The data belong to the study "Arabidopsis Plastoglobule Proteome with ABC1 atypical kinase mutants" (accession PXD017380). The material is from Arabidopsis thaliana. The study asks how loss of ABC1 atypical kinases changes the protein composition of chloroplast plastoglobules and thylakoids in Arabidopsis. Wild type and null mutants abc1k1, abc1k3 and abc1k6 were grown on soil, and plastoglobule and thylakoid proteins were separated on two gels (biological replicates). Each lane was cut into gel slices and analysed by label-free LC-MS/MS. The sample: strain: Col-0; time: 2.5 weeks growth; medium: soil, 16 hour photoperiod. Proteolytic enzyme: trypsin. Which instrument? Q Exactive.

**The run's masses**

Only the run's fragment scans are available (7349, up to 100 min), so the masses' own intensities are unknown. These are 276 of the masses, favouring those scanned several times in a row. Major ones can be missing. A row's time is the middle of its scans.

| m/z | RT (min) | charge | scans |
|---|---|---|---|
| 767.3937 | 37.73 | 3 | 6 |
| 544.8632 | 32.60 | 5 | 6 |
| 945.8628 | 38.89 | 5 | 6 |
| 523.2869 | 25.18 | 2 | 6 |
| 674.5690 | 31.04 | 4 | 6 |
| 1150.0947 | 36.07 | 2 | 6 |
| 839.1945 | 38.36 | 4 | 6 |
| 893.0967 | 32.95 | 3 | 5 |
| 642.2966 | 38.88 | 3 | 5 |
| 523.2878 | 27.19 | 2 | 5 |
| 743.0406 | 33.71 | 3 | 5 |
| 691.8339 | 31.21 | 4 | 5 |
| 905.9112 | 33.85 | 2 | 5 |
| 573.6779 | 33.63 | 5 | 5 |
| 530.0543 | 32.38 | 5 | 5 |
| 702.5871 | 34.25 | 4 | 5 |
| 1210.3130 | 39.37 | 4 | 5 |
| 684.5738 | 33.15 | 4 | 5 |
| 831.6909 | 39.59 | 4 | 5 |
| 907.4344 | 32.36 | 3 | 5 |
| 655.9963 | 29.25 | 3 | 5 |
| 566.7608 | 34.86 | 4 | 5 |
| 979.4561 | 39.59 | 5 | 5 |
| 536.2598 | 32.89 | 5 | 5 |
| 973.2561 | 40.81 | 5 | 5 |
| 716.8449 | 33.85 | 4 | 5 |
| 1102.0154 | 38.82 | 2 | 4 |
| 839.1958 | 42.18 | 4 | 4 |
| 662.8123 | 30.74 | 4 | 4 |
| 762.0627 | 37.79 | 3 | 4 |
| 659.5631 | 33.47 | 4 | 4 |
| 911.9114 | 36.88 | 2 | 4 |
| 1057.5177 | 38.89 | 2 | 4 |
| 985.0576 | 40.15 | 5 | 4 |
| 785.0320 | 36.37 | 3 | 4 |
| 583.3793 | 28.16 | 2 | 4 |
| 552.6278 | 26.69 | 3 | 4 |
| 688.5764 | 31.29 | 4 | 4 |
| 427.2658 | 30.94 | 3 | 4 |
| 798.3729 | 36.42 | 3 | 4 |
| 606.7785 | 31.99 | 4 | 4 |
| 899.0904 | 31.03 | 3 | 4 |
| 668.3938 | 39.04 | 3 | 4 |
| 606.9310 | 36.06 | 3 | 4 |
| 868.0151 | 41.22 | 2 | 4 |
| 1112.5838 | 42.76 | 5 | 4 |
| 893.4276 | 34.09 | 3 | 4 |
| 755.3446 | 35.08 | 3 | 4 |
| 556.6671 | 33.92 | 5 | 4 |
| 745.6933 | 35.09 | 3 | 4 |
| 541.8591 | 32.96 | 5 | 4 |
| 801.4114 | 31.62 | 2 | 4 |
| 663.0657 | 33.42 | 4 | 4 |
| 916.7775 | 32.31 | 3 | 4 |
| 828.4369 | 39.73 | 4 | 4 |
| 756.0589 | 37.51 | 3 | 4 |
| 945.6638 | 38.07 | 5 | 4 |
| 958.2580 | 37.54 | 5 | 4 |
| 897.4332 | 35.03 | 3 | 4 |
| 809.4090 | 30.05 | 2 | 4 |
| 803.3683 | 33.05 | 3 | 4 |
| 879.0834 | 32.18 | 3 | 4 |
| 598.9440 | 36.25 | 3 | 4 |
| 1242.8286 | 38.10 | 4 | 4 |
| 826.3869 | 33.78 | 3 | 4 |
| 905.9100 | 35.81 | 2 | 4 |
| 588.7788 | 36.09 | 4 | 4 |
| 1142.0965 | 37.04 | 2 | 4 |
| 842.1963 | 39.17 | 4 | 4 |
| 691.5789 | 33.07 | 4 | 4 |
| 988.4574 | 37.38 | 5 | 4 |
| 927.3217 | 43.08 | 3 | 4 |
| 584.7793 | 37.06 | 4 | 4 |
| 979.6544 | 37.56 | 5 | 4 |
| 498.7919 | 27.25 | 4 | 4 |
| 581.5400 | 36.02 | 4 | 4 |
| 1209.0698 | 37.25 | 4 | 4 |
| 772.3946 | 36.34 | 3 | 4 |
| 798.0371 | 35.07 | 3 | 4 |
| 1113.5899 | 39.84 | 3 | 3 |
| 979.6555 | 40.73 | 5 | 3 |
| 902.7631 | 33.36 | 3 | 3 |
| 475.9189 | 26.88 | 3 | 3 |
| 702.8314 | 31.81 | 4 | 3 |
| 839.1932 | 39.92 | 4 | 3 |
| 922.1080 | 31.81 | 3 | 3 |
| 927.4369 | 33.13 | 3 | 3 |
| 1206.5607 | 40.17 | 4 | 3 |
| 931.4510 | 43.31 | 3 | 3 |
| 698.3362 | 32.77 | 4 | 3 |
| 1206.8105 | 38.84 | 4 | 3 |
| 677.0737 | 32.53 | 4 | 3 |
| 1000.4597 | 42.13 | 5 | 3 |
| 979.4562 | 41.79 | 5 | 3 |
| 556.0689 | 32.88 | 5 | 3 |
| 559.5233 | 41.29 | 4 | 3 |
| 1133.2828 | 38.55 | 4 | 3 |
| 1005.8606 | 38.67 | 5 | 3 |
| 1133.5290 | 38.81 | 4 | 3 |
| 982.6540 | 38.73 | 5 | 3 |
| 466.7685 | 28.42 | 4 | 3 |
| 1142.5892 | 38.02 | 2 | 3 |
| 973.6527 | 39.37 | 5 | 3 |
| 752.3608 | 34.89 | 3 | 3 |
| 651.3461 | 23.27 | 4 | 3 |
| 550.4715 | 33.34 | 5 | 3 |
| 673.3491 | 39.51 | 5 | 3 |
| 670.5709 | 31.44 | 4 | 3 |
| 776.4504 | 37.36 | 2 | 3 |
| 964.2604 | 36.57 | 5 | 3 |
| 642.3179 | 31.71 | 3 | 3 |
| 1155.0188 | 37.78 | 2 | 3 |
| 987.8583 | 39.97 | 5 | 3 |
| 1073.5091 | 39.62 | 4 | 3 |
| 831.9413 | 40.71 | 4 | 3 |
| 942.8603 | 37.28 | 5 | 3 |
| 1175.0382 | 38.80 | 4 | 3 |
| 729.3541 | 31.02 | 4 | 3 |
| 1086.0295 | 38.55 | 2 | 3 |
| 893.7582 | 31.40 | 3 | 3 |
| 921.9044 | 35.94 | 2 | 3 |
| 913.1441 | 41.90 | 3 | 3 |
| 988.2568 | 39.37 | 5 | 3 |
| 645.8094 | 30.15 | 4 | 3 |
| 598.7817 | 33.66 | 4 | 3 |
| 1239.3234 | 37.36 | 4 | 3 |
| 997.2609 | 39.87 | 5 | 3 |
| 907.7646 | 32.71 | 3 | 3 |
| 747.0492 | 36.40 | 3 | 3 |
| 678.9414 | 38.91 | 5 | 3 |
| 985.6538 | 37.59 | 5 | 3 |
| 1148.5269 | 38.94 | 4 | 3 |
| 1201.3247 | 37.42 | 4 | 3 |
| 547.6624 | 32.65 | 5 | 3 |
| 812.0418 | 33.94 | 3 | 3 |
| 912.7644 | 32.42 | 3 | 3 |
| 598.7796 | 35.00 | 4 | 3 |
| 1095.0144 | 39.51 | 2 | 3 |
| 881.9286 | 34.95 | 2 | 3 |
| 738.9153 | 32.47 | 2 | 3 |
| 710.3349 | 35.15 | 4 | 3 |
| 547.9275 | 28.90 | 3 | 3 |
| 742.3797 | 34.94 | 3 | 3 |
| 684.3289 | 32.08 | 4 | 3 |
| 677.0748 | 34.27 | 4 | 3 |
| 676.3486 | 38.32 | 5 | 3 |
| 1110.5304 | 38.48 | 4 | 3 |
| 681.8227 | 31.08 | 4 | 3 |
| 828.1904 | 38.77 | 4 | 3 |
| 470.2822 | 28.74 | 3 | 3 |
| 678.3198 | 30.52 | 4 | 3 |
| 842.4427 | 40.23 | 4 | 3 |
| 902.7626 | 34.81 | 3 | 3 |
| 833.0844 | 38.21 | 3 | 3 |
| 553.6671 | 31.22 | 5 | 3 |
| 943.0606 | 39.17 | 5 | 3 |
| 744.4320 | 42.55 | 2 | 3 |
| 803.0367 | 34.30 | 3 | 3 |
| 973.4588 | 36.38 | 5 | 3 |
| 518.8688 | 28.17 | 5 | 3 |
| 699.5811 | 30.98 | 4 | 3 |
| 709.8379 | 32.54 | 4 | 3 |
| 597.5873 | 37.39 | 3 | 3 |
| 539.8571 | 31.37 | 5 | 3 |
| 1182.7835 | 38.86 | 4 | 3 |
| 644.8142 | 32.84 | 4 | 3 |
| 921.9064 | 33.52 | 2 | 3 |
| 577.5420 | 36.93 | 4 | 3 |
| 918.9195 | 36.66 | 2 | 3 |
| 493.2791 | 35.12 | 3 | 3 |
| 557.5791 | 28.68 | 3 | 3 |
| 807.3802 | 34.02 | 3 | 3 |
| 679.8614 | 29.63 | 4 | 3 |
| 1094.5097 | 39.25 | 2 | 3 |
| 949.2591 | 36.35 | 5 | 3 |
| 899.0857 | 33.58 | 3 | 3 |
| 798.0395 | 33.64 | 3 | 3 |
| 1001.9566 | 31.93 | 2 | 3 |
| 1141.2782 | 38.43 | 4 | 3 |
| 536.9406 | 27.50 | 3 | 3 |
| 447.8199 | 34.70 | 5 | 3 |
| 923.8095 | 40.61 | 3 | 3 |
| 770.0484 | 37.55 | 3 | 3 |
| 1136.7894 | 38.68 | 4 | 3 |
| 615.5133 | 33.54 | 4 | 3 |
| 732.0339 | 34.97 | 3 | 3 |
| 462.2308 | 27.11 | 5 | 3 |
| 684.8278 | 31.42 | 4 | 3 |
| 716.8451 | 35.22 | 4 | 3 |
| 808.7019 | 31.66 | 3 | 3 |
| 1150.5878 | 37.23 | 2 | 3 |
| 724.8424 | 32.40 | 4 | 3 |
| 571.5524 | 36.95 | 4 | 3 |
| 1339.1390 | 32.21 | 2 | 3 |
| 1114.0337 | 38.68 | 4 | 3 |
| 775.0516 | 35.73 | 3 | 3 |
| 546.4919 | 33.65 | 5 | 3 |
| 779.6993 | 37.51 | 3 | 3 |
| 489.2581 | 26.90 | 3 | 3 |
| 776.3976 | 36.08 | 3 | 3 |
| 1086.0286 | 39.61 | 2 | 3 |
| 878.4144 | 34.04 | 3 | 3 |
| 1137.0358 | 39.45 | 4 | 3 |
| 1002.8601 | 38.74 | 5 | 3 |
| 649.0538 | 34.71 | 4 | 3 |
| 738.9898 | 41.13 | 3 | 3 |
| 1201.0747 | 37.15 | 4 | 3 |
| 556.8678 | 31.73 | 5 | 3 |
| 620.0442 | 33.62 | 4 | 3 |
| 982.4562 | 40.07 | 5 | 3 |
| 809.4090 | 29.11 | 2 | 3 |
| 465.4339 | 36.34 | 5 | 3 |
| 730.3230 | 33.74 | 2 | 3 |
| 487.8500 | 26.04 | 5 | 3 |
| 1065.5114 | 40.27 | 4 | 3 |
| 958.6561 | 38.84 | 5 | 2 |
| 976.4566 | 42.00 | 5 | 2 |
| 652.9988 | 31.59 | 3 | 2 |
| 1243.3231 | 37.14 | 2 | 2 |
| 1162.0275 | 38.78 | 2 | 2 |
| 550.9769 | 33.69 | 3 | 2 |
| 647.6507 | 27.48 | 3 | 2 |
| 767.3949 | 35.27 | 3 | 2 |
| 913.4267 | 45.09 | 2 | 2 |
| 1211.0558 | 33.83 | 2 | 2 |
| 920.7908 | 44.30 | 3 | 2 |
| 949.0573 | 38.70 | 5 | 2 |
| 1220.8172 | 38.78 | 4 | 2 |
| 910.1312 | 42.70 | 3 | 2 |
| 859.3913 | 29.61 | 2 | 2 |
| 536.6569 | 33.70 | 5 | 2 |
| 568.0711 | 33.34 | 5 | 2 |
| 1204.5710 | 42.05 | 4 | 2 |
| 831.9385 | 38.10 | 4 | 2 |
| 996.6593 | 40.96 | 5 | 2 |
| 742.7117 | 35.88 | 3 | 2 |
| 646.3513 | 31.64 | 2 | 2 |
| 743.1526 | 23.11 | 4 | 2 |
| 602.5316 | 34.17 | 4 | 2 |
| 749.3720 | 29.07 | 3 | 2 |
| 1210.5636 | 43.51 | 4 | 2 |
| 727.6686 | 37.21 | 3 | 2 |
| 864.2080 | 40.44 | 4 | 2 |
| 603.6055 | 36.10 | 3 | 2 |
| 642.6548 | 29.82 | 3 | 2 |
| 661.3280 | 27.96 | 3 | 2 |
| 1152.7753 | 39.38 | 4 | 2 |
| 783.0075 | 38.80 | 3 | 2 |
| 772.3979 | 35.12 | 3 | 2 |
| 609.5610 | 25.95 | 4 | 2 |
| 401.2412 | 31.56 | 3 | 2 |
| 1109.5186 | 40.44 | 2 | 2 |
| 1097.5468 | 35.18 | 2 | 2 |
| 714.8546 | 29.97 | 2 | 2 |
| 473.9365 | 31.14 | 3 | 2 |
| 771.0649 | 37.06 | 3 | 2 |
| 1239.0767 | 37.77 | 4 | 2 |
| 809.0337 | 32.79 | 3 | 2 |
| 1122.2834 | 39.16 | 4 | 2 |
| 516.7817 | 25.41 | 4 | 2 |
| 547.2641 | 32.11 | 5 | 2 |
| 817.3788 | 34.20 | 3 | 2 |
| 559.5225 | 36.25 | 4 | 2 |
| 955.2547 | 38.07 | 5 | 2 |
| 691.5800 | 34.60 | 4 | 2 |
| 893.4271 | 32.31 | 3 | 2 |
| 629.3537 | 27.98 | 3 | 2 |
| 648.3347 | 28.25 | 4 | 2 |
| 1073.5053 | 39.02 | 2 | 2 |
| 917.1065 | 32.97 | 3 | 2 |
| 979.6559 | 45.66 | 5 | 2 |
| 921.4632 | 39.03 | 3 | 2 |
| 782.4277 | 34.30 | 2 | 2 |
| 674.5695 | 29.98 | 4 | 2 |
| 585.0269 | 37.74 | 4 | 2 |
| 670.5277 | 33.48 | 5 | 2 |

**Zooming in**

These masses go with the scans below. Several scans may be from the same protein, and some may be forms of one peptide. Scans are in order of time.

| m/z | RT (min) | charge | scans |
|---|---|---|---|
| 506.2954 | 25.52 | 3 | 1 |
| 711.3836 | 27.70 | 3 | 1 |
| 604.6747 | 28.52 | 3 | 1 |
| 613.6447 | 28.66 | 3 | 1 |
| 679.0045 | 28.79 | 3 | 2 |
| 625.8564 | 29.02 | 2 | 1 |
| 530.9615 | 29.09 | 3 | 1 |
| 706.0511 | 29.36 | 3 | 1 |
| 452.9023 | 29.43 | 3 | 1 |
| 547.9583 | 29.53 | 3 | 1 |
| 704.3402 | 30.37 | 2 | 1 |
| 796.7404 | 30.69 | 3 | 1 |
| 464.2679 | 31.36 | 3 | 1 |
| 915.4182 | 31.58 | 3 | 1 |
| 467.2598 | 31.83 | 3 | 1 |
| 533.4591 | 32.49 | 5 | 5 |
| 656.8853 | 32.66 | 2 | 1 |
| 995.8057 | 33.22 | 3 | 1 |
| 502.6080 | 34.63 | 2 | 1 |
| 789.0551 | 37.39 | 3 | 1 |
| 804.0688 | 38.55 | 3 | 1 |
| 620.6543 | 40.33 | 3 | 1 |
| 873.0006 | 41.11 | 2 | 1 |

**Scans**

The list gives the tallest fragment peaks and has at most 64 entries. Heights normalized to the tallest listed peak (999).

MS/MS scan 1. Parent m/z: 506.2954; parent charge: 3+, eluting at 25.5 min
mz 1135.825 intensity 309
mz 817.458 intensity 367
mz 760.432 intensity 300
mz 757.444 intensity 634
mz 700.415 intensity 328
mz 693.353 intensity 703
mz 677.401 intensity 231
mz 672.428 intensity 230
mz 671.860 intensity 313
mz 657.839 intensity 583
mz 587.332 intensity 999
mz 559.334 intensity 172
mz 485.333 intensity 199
Candidate: YGRPLLGC[+57.0215]TIK[+14.0157]PK - doubtful
From: Ribulose bisphosphate carboxylase large chain (rbcL, O03042), if the peptide is right
Labelled peaks: 760.432 (y6) | 817.458 (y7 +G) | 677.401 (y12^2) | 587.332 (b5) | 700.415 (b6 +L) | 757.444 (b7 +G) | 559.334 (a5)

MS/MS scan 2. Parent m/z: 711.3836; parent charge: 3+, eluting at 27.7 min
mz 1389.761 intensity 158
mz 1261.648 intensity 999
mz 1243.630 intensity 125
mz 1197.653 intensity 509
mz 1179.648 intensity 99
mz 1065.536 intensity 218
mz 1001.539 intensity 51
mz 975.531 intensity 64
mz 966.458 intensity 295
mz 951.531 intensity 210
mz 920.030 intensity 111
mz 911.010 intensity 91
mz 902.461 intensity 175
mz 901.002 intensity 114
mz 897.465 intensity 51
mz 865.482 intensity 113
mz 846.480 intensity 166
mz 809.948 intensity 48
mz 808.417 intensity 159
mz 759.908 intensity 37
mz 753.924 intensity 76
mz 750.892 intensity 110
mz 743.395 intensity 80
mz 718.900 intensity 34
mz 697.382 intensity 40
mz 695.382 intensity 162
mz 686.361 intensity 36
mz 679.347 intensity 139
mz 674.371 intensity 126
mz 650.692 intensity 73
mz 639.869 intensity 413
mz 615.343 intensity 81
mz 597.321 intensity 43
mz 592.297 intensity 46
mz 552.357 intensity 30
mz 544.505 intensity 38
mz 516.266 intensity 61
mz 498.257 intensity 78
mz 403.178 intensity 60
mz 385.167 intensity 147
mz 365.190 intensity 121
Candidate: TETALVQKPVVGTESNIAM[+15.9949]K - confident
From: Uncharacterized aarF domain-containing protein kinase At1g71810, chloroplastic (At1g71810, Q94BU1)
Labelled peaks: 365.190 (y3 +AM[+15.9949]K) | 679.347 (y6 +SNI) | 966.458 (y9 +GTE) | 1065.536 (y10 +V) | 1261.648 (y12 +PV) | 1389.761 (y13 +K) | 695.382 (y13^2) | 865.482 (y16^2 +LVQ) | 901.002 (y17^2 +A) | 951.531 (y18^2 +T) | 403.178 (b4) | 516.266 (b5 +L) | 615.343 (b6 +V) | 743.395 (b7 +Q) | 902.461 (y9-CH4SO) | 1197.653 (y12-CH4SO) | 1243.630 (y12-H2O) | 686.361 (y13-H2O^2) | 750.892 (y14-NH3^2) | 385.167 (b4-H2O) | 498.257 (b5-H2O) | 597.321 (b6-H2O)

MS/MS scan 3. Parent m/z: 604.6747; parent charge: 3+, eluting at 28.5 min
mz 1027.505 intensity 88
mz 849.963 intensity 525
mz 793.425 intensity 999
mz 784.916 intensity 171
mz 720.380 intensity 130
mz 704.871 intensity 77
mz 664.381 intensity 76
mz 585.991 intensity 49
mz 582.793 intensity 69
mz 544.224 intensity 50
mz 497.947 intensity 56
Candidate: IIEEIRQEELHFKK - tentative
From: Alanine--tRNA ligase, chloroplastic/mitochondrial (EMB86, Q9FFC7), if the peptide is right
Labelled peaks: 664.381 (y10^2) | 793.425 (y12^2 +EE) | 849.963 (y13^2 +I) | 720.380 (y11-NH3^2) | 784.916 (y12-NH3^2)

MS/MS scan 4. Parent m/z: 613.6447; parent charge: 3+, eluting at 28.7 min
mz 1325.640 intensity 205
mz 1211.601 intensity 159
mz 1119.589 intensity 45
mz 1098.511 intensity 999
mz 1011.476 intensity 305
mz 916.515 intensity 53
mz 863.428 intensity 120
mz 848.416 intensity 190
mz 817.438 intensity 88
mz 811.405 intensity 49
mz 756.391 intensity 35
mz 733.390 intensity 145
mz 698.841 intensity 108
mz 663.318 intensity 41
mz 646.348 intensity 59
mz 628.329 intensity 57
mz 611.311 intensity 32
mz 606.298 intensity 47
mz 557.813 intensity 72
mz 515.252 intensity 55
Candidate: ISELANISYDSANDKAK - confident
From: Alanine--tRNA ligase, chloroplastic/mitochondrial (EMB86, Q9FFC7)
Labelled peaks: 646.348 (y6) | 733.390 (y7 +S) | 848.416 (y8 +D) | 1011.476 (y9 +Y) | 1098.511 (y10 +S) | 1211.601 (y11 +I) | 606.298 (y11^2) | 1325.640 (y12 +N) | 663.318 (y12^2) | 698.841 (y13^2 +A) | 863.428 (y16^2 +SEL) | 628.329 (b6) | 611.311 (b6-NH3) | 811.405 (b8-NH3)

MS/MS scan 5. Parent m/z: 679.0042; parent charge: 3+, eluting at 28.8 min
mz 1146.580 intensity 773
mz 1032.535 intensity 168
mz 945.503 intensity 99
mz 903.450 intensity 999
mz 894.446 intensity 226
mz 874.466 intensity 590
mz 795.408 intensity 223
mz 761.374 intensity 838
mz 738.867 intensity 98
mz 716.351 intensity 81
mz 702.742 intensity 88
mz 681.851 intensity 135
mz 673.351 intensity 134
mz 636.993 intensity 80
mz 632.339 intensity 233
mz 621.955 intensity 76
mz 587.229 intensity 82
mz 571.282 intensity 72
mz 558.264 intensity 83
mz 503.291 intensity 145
Candidate: TQSELDSKNSAIEELNTR - confident
From: MAR-binding filament-like protein 1 (MFP1, Q9LW85)
Labelled peaks: 503.291 (y4) | 632.339 (y5 +E) | 761.374 (y6 +E) | 874.466 (y7 +I) | 945.503 (y8 +A) | 1032.535 (y9 +S) | 1146.580 (y10 +N) | 738.867 (y13^2 +DSK) | 795.408 (y14^2 +L) | 903.450 (y16^2 +SE) | 894.446 (y16-H2O^2)

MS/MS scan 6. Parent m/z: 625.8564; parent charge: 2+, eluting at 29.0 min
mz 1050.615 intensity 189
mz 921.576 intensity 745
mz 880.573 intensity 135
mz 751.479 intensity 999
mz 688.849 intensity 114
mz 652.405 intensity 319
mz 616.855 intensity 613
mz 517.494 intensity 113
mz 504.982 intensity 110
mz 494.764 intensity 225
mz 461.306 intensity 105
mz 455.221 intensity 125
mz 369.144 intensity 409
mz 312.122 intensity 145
Candidate: EAEGIVTYLKK - fairly confident
From: Protein disulfide isomerase-like 1-1 (PDIL1-1, Q9XI01) (or a close relative)
Labelled peaks: 652.405 (y5) | 751.479 (y6 +V) | 921.576 (y8 +GI) | 1050.615 (y9 +E) | 312.122 (b3-H2O) | 369.144 (b4-H2O) | 616.855 (prec-H2O^2)

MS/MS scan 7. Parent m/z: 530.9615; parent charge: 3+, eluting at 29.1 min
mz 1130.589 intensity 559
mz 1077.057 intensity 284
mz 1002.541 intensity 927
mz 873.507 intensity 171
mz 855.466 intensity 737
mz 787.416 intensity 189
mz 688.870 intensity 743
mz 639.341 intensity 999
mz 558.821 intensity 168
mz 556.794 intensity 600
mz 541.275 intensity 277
Candidate: TLVFQFSVKHEQK - confident
From: Calreticulin-1 (CRT1, O04151) (or a close relative)
Labelled peaks: 541.275 (y4) | 855.466 (y7 +SVK) | 1002.541 (y8 +F) | 1130.589 (y9 +Q) | 639.341 (y10^2 +F) | 688.870 (y11^2 +V) | 556.794 (y9-H2O^2)

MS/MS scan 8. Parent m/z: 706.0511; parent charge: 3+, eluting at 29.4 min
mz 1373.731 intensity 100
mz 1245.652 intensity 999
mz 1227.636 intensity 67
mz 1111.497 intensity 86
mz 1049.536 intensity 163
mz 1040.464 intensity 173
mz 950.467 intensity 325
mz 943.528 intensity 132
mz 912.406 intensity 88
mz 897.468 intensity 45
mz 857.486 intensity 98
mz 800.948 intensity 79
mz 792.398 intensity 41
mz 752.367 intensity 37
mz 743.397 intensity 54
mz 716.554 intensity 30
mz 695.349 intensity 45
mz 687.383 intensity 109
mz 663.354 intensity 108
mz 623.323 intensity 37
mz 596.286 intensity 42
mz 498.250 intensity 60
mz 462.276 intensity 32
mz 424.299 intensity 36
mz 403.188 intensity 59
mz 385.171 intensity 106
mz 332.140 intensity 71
Relative to scan 2, this peptide measures about 16.00 Da lighter. Recurring here: that scan's b4 and b7. Shifted by that mass, divided by the ion's charge: that scan's y6 to 663.354, y9 to 950.467, y10 to 1049.536, y12 to 1245.652, y13^2 to 687.383.
Candidate: TETALVQKPVVGTESNIAMK - confident
From: Uncharacterized aarF domain-containing protein kinase At1g71810, chloroplastic (At1g71810, Q94BU1)
Labelled peaks: 462.276 (y4) | 663.354 (y6 +SN) | 792.398 (y7 +E) | 950.467 (y9 +GT) | 1049.536 (y10 +V) | 1245.652 (y12 +PV) | 623.323 (y12^2) | 687.383 (y13^2 +K) | 800.948 (y15^2 +VQ) | 857.486 (y16^2 +L) | 943.528 (y18^2 +TA) | 403.188 (b4) | 743.397 (b7 +LVQ) | 1227.636 (y12-H2O) | 385.171 (b4-H2O) | 498.250 (b5-H2O)

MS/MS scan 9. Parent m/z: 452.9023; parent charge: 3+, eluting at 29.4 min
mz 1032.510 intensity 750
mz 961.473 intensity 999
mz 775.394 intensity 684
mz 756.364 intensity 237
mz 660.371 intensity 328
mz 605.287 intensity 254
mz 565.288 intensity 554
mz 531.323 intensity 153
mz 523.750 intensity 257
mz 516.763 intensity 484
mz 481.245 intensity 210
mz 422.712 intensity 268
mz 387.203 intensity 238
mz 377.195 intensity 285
Candidate: NLPAWDEVKER - confident
From: Carboxyl-terminal-processing peptidase 1, chloroplastic (CTPA1, F4KHG6)
Labelled peaks: 531.323 (y4) | 660.371 (y5 +E) | 775.394 (y6 +D) | 961.473 (y7 +W) | 481.245 (y7^2) | 1032.510 (y8 +A) | 516.763 (y8^2) | 565.288 (y9^2 +P) | 377.195 (y9^3)

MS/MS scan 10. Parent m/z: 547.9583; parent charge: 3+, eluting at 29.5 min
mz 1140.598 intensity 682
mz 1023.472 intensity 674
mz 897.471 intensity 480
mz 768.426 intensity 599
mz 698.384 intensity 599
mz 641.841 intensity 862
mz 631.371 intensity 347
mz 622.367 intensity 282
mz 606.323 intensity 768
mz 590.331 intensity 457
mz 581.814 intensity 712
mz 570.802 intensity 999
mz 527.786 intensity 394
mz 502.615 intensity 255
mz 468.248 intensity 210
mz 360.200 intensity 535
Candidate: M[+15.9949]VLAASGVEHEELLK - fairly confident
From: Probable mitochondrial-processing peptidase subunit alpha-1, mitochondrial (MPPalpha1, Q9ZU25)
Labelled peaks: 631.371 (y5) | 768.426 (y6 +H) | 897.471 (y7 +E) | 1140.598 (y10 +SGV) | 570.802 (y10^2) | 606.323 (y11^2 +A) | 641.841 (y12^2 +A) | 698.384 (y13^2 +L) | 360.200 (b3 +M[+15.9949]VL)

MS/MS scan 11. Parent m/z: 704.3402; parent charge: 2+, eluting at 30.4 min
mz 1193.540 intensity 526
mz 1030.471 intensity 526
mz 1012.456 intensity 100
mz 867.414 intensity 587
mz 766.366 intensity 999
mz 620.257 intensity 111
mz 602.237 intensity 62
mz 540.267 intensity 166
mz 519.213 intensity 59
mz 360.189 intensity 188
Candidate: LTYYTPEYETK - confident
From: Ribulose bisphosphate carboxylase large chain (rbcL, O03042)
Labelled peaks: 540.267 (y4) | 766.366 (y6 +PE) | 867.414 (y7 +T) | 1030.471 (y8 +Y) | 1193.540 (y9 +Y) | 1012.456 (y8-H2O) | 360.189 (b3-H2O) | 519.213 (int(PEYE)) | 620.257 (int(PEYET))

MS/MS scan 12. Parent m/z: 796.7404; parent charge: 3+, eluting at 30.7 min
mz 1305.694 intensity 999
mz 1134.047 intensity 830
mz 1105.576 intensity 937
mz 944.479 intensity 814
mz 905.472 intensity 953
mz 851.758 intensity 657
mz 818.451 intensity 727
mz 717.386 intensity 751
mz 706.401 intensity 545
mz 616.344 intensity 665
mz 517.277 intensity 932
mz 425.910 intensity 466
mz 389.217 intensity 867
Candidate: ATSLEPVNNNGSVSLSTTVQNQK - fairly confident
From: Phytyl ester synthase 1, chloroplastic (PES1, Q9ZVN2)
Labelled peaks: 389.217 (y3 +NQK) | 517.277 (y4 +Q) | 616.344 (y5 +V) | 717.386 (y6 +T) | 818.451 (y7 +T) | 905.472 (y8 +S) | 1105.576 (y10 +SL)

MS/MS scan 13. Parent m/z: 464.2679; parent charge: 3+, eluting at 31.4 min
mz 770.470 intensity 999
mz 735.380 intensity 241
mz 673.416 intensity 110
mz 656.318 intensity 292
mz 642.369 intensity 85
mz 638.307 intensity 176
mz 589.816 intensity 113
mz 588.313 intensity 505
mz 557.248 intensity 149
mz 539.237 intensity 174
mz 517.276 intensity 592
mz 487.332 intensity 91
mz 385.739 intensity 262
Candidate: VLGSTYPWIARK - fairly confident
From: Uncharacterized aarF domain-containing protein kinase At1g71810, chloroplastic (At1g71810, Q94BU1)
Labelled peaks: 487.332 (y4) | 673.416 (y5 +W) | 770.470 (y6 +P) | 385.739 (y6^2) | 589.816 (y10^2)

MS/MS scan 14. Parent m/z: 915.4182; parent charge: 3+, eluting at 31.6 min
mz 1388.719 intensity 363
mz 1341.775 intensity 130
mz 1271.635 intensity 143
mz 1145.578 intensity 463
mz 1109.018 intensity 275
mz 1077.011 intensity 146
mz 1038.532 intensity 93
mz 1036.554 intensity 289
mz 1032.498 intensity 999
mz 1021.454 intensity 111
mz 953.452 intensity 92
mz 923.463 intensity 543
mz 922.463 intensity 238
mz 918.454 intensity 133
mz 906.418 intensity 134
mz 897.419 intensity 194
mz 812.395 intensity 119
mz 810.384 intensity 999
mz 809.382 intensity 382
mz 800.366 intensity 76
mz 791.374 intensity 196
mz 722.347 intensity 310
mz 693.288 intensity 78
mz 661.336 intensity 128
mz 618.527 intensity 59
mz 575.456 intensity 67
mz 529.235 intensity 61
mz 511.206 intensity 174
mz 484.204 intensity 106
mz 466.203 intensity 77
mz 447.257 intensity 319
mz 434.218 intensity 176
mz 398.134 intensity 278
Candidate: EGNDLYM[+15.9949]EMKESGVINEQNLAESK - doubtful; else EGNDLYM[+15.9949]EMKESGVINEQNIAESK - doubtful; else EGNDLYMEM[+15.9949]KESGVINEQNLAESK - doubtful
From: ATP synthase subunit beta, chloroplastic (atpB, P19366)
Labelled peaks for the leading candidate: 434.218 (y4) | 918.454 (y8) | 1032.498 (y9 +N) | 1145.578 (y10 +I) | 1388.719 (y13 +SGV) | 953.452 (y17^2) | 529.235 (b5) | 398.134 (b4-H2O) | 511.206 (b5-H2O)

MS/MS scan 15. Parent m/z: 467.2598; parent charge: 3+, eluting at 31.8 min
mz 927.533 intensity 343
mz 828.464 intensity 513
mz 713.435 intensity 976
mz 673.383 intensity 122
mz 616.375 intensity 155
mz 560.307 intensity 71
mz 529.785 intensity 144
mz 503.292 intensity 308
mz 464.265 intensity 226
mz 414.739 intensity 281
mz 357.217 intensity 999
Candidate: EVIMVDPLEAKR - confident
From: hypothetical protein (AT9943_LOCUS16906, A0A7G2F1K9)
Labelled peaks: 503.292 (y4) | 616.375 (y5 +L) | 713.435 (y6 +P) | 357.217 (y6^2) | 828.464 (y7 +D) | 927.533 (y8 +V) | 464.265 (y8^2) | 529.785 (y9^2 +M)

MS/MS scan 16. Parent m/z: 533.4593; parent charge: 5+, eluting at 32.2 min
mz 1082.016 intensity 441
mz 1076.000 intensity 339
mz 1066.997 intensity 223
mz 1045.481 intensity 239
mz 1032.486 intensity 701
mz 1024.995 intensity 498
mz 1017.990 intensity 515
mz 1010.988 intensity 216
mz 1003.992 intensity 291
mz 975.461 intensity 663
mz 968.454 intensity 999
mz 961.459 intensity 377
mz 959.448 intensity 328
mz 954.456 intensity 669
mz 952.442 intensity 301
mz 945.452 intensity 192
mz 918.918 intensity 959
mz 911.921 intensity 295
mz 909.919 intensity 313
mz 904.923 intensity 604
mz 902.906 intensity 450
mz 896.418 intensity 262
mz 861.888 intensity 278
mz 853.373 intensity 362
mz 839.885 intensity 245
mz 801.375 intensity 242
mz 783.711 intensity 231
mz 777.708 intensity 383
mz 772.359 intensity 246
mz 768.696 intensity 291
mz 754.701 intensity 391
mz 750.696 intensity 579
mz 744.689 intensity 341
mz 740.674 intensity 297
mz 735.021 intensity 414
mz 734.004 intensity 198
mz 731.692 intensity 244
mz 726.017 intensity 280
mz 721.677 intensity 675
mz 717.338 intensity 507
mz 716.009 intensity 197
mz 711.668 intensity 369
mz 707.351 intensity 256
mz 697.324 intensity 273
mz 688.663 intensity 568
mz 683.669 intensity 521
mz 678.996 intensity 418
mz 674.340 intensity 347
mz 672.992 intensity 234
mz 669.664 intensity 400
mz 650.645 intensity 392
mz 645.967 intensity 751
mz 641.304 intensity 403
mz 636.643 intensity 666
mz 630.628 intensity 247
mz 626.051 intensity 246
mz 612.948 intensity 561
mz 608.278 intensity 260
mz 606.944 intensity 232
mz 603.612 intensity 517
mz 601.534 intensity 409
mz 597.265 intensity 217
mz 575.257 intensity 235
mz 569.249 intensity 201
Candidate: unidentified

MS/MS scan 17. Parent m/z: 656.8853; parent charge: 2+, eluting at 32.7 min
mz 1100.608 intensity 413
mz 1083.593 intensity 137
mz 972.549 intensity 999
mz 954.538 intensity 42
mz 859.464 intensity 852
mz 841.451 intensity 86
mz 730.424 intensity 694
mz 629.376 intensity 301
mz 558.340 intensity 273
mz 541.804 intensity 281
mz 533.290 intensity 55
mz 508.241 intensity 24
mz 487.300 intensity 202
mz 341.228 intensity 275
Candidate: VLQLETAAGAAIR - confident
From: UTP--glucose-1-phosphate uridylyltransferase 2 (UGP2, Q9M9P3) (or a close relative)
Labelled peaks: 487.300 (y5) | 558.340 (y6 +A) | 629.376 (y7 +A) | 730.424 (y8 +T) | 859.464 (y9 +E) | 972.549 (y10 +L) | 1100.608 (y11 +Q) | 954.538 (b10) | 341.228 (y3-H2O) | 841.451 (y9-H2O) | 1083.593 (y11-NH3) | 541.804 (y11-H2O^2)

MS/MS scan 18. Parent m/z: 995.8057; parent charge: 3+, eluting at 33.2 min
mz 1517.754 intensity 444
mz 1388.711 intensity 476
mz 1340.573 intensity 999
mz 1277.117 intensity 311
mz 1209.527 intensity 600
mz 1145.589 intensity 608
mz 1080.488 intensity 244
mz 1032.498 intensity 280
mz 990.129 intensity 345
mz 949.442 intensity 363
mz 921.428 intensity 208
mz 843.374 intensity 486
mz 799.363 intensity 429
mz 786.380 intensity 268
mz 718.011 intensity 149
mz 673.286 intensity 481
Candidate: TREGNDLYMEMKESGVINEQNLAESK - tentative; else TREGNDLYMEMKESGVINEQNIAESK - tentative
I/L variants: identical fragment masses.
From: ATP synthase subunit beta, chloroplastic (atpB, P19366)
Labelled peaks for the leading candidate: 1032.498 (y9) | 1145.589 (y10 +I) | 1388.711 (y13 +SGV) | 1517.754 (y14 +E) | 786.380 (b7) | 949.442 (b8 +Y) | 1080.488 (b9 +M) | 1209.527 (b10 +E) | 1340.573 (b11 +M) | 799.363 (b13^2 +KE) | 990.129 (prec-NH3^3)

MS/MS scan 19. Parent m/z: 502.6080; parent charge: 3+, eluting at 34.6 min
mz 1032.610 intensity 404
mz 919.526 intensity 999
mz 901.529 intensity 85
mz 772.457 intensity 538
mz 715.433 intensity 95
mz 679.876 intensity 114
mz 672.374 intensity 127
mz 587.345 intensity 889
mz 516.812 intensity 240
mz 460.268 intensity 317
Candidate: FYYLFGKPIETK - confident
From: Phytyl ester synthase 1, chloroplastic (PES1, Q9ZVN2)
Labelled peaks: 587.345 (y5) | 715.433 (y6 +K) | 772.457 (y7 +G) | 919.526 (y8 +F) | 460.268 (y8^2) | 1032.610 (y9 +L) | 516.812 (y9^2) | 679.876 (y11^2 +YY) | 901.529 (y8-H2O)

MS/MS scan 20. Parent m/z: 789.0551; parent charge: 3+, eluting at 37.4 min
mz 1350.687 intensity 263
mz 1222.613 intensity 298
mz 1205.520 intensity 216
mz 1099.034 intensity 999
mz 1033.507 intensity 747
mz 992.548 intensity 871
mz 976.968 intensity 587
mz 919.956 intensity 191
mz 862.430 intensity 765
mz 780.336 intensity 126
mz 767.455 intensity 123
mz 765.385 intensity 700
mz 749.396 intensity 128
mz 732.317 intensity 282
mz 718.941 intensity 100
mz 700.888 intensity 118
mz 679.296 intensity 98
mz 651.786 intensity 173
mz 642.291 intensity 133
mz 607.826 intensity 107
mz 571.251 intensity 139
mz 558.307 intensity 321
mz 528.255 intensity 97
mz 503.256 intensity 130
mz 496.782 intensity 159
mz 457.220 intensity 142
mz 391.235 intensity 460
Candidate: APMIDNPEFKDDPELYVFPK - confident
From: Calreticulin-1 (CRT1, O04151)
Labelled peaks: 391.235 (y3 +FPK) | 992.548 (y8) | 496.782 (y8^2) | 1222.613 (y10 +DD) | 1350.687 (y11 +K) | 749.396 (y12^2 +F) | 862.430 (y14^2 +PE) | 976.968 (y16^2 +DN) | 1033.507 (y17^2 +I) | 1099.034 (y18^2 +M) | 528.255 (b5) | 642.291 (b6 +N) | 732.317 (int(PEFKDD))

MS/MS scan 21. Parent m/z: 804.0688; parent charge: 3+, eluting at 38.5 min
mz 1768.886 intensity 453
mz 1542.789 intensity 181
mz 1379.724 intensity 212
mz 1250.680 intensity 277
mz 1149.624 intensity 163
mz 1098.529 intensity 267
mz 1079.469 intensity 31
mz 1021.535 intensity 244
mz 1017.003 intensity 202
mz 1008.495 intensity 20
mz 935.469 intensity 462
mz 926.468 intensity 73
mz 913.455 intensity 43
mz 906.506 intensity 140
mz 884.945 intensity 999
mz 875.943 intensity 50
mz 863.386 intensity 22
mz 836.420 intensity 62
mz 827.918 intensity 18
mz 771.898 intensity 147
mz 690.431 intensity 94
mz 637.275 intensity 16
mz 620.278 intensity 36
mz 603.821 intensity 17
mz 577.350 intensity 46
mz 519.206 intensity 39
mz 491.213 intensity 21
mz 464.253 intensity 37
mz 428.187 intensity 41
Candidate: LTYYTPEYETKDTDILAAFR - confident
From: Ribulose bisphosphate carboxylase large chain (rbcL, O03042)
Labelled peaks: 577.350 (y5) | 690.431 (y6 +I) | 906.506 (y8 +TD) | 1021.535 (y9 +D) | 1149.624 (y10 +K) | 1250.680 (y11 +T) | 1379.724 (y12 +E) | 1542.789 (y13 +Y) | 771.898 (y13^2) | 836.420 (y14^2 +E) | 1768.886 (y15 +P) | 884.945 (y15^2) | 935.469 (y16^2 +T) | 1017.003 (y17^2 +Y) | 1098.529 (y18^2 +Y) | 875.943 (y15-H2O^2) | 926.468 (y16-H2O^2) | 1008.495 (y17-NH3^2) | 428.187 (int(TYY)) | 491.213 (int(YTPE))

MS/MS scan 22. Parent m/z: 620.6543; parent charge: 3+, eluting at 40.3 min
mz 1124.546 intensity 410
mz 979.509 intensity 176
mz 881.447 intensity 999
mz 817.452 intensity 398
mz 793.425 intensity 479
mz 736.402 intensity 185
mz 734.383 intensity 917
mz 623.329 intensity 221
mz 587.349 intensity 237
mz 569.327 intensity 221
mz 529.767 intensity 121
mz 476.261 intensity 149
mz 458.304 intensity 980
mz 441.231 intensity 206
Candidate: AKEFFLGWFM[+15.9949]EPLTK - confident
From: Myrosinase 2 (TGG2, Q9C5C2)
Labelled peaks: 458.304 (y4) | 587.349 (y5 +E) | 734.383 (y6 +M[+15.9949]) | 881.447 (y7 +F) | 441.231 (y7^2) | 1124.546 (y9 +GW) | 476.261 (b4) | 623.329 (b5 +F) | 736.402 (b6 +L) | 793.425 (b7 +G) | 979.509 (b8 +W) | 569.327 (y5-H2O) | 817.452 (y7-CH4SO)

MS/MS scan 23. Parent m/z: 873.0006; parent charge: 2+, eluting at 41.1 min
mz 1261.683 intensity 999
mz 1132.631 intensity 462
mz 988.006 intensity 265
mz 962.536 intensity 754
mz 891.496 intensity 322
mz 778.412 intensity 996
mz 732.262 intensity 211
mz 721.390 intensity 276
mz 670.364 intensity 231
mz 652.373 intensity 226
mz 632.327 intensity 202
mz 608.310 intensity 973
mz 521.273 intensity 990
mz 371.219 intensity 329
Candidate: SLAVLEGIAIGISPNYK - confident
From: Uncharacterized aarF domain-containing protein kinase At1g71810, chloroplastic (At1g71810, Q94BU1)
Labelled peaks: 521.273 (y4) | 608.310 (y5 +S) | 721.390 (y6 +I) | 778.412 (y7 +G) | 891.496 (y8 +I) | 962.536 (y9 +A) | 1132.631 (y11 +GI) | 1261.683 (y12 +E) | 652.373 (b7-H2O)

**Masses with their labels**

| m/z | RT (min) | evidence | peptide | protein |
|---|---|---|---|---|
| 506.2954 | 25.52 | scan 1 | YGRPLLGC[+57.0215]TIK[+14.0157]PK (only a guess) | rbcL, if the peptide is right |
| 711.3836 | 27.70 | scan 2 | TETALVQKPVVGTESNIAM[+15.9949]K | At1g71810 |
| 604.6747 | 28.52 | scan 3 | IIEEIRQEELHFKK (uncertain) | EMB86, if the peptide is right |
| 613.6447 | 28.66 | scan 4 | ISELANISYDSANDKAK | EMB86 |
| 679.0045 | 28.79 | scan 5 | TQSELDSKNSAIEELNTR | MFP1 |
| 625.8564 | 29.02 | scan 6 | EAEGIVTYLKK | PDIL1-1 (or a close relative) |
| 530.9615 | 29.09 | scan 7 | TLVFQFSVKHEQK | CRT1 (or a close relative) |
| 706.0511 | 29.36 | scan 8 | TETALVQKPVVGTESNIAMK | At1g71810 |
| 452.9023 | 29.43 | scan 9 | NLPAWDEVKER | CTPA1 |
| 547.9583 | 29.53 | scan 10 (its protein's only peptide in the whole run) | M[+15.9949]VLAASGVEHEELLK | MPPalpha1 (rests on one peptide) |
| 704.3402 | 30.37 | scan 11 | LTYYTPEYETK | rbcL |
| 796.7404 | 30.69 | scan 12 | ATSLEPVNNNGSVSLSTTVQNQK | PES1 |
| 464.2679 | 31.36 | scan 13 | VLGSTYPWIARK | At1g71810 |
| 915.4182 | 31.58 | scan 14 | EGNDLYM[+15.9949]EMKESGVINEQNLAESK (site uncertain) | atpB |
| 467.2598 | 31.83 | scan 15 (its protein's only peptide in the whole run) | EVIMVDPLEAKR | hypothetical protein (A0A7G2F1K9) (rests on one peptide) |
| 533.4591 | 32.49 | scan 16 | unassigned | - |
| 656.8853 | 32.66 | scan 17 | VLQLETAAGAAIR | UGP2 (or a close relative) |
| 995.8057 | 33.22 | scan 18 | TREGNDLYMEMKESGVINEQNLAESK (I or L uncertain) | atpB |
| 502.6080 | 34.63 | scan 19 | FYYLFGKPIETK | PES1 |
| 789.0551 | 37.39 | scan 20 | APMIDNPEFKDDPELYVFPK | CRT1 |
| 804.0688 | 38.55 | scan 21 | LTYYTPEYETKDTDILAAFR | rbcL |
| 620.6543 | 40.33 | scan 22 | AKEFFLGWFM[+15.9949]EPLTK | TGG2 |
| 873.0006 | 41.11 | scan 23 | SLAVLEGIAIGISPNYK | At1g71810 |

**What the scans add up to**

- Scans 2, 8, 13 and 23: 3 peptides of Uncharacterized aarF domain-containing protein kinase At1g71810, chloroplastic (At1g71810, Q94BU1). These scans cover residues 459-487 and 525-544 of its 692 residues.
- Scans 7 and 20: 2 peptides of Calreticulin-1 (CRT1, O04151). These scans cover residues 93-105 and 295-314 of its 425 residues. 1 of the peptides could also come from a close relative.
- Scans 11 and 21: 2 peptides of Ribulose bisphosphate carboxylase large chain (rbcL, O03042). These scans cover residues 22-41 of its 479 residues. Scan 1 may belong here too.
- Scans 12 and 19: 2 peptides of Phytyl ester synthase 1, chloroplastic (PES1, Q9ZVN2). These scans cover residues 37-59 and 630-641 of its 704 residues.
- Scans 14 and 18: 2 peptides of ATP synthase subunit beta, chloroplastic (atpB, P19366). These scans cover residues 206-231 of its 498 residues.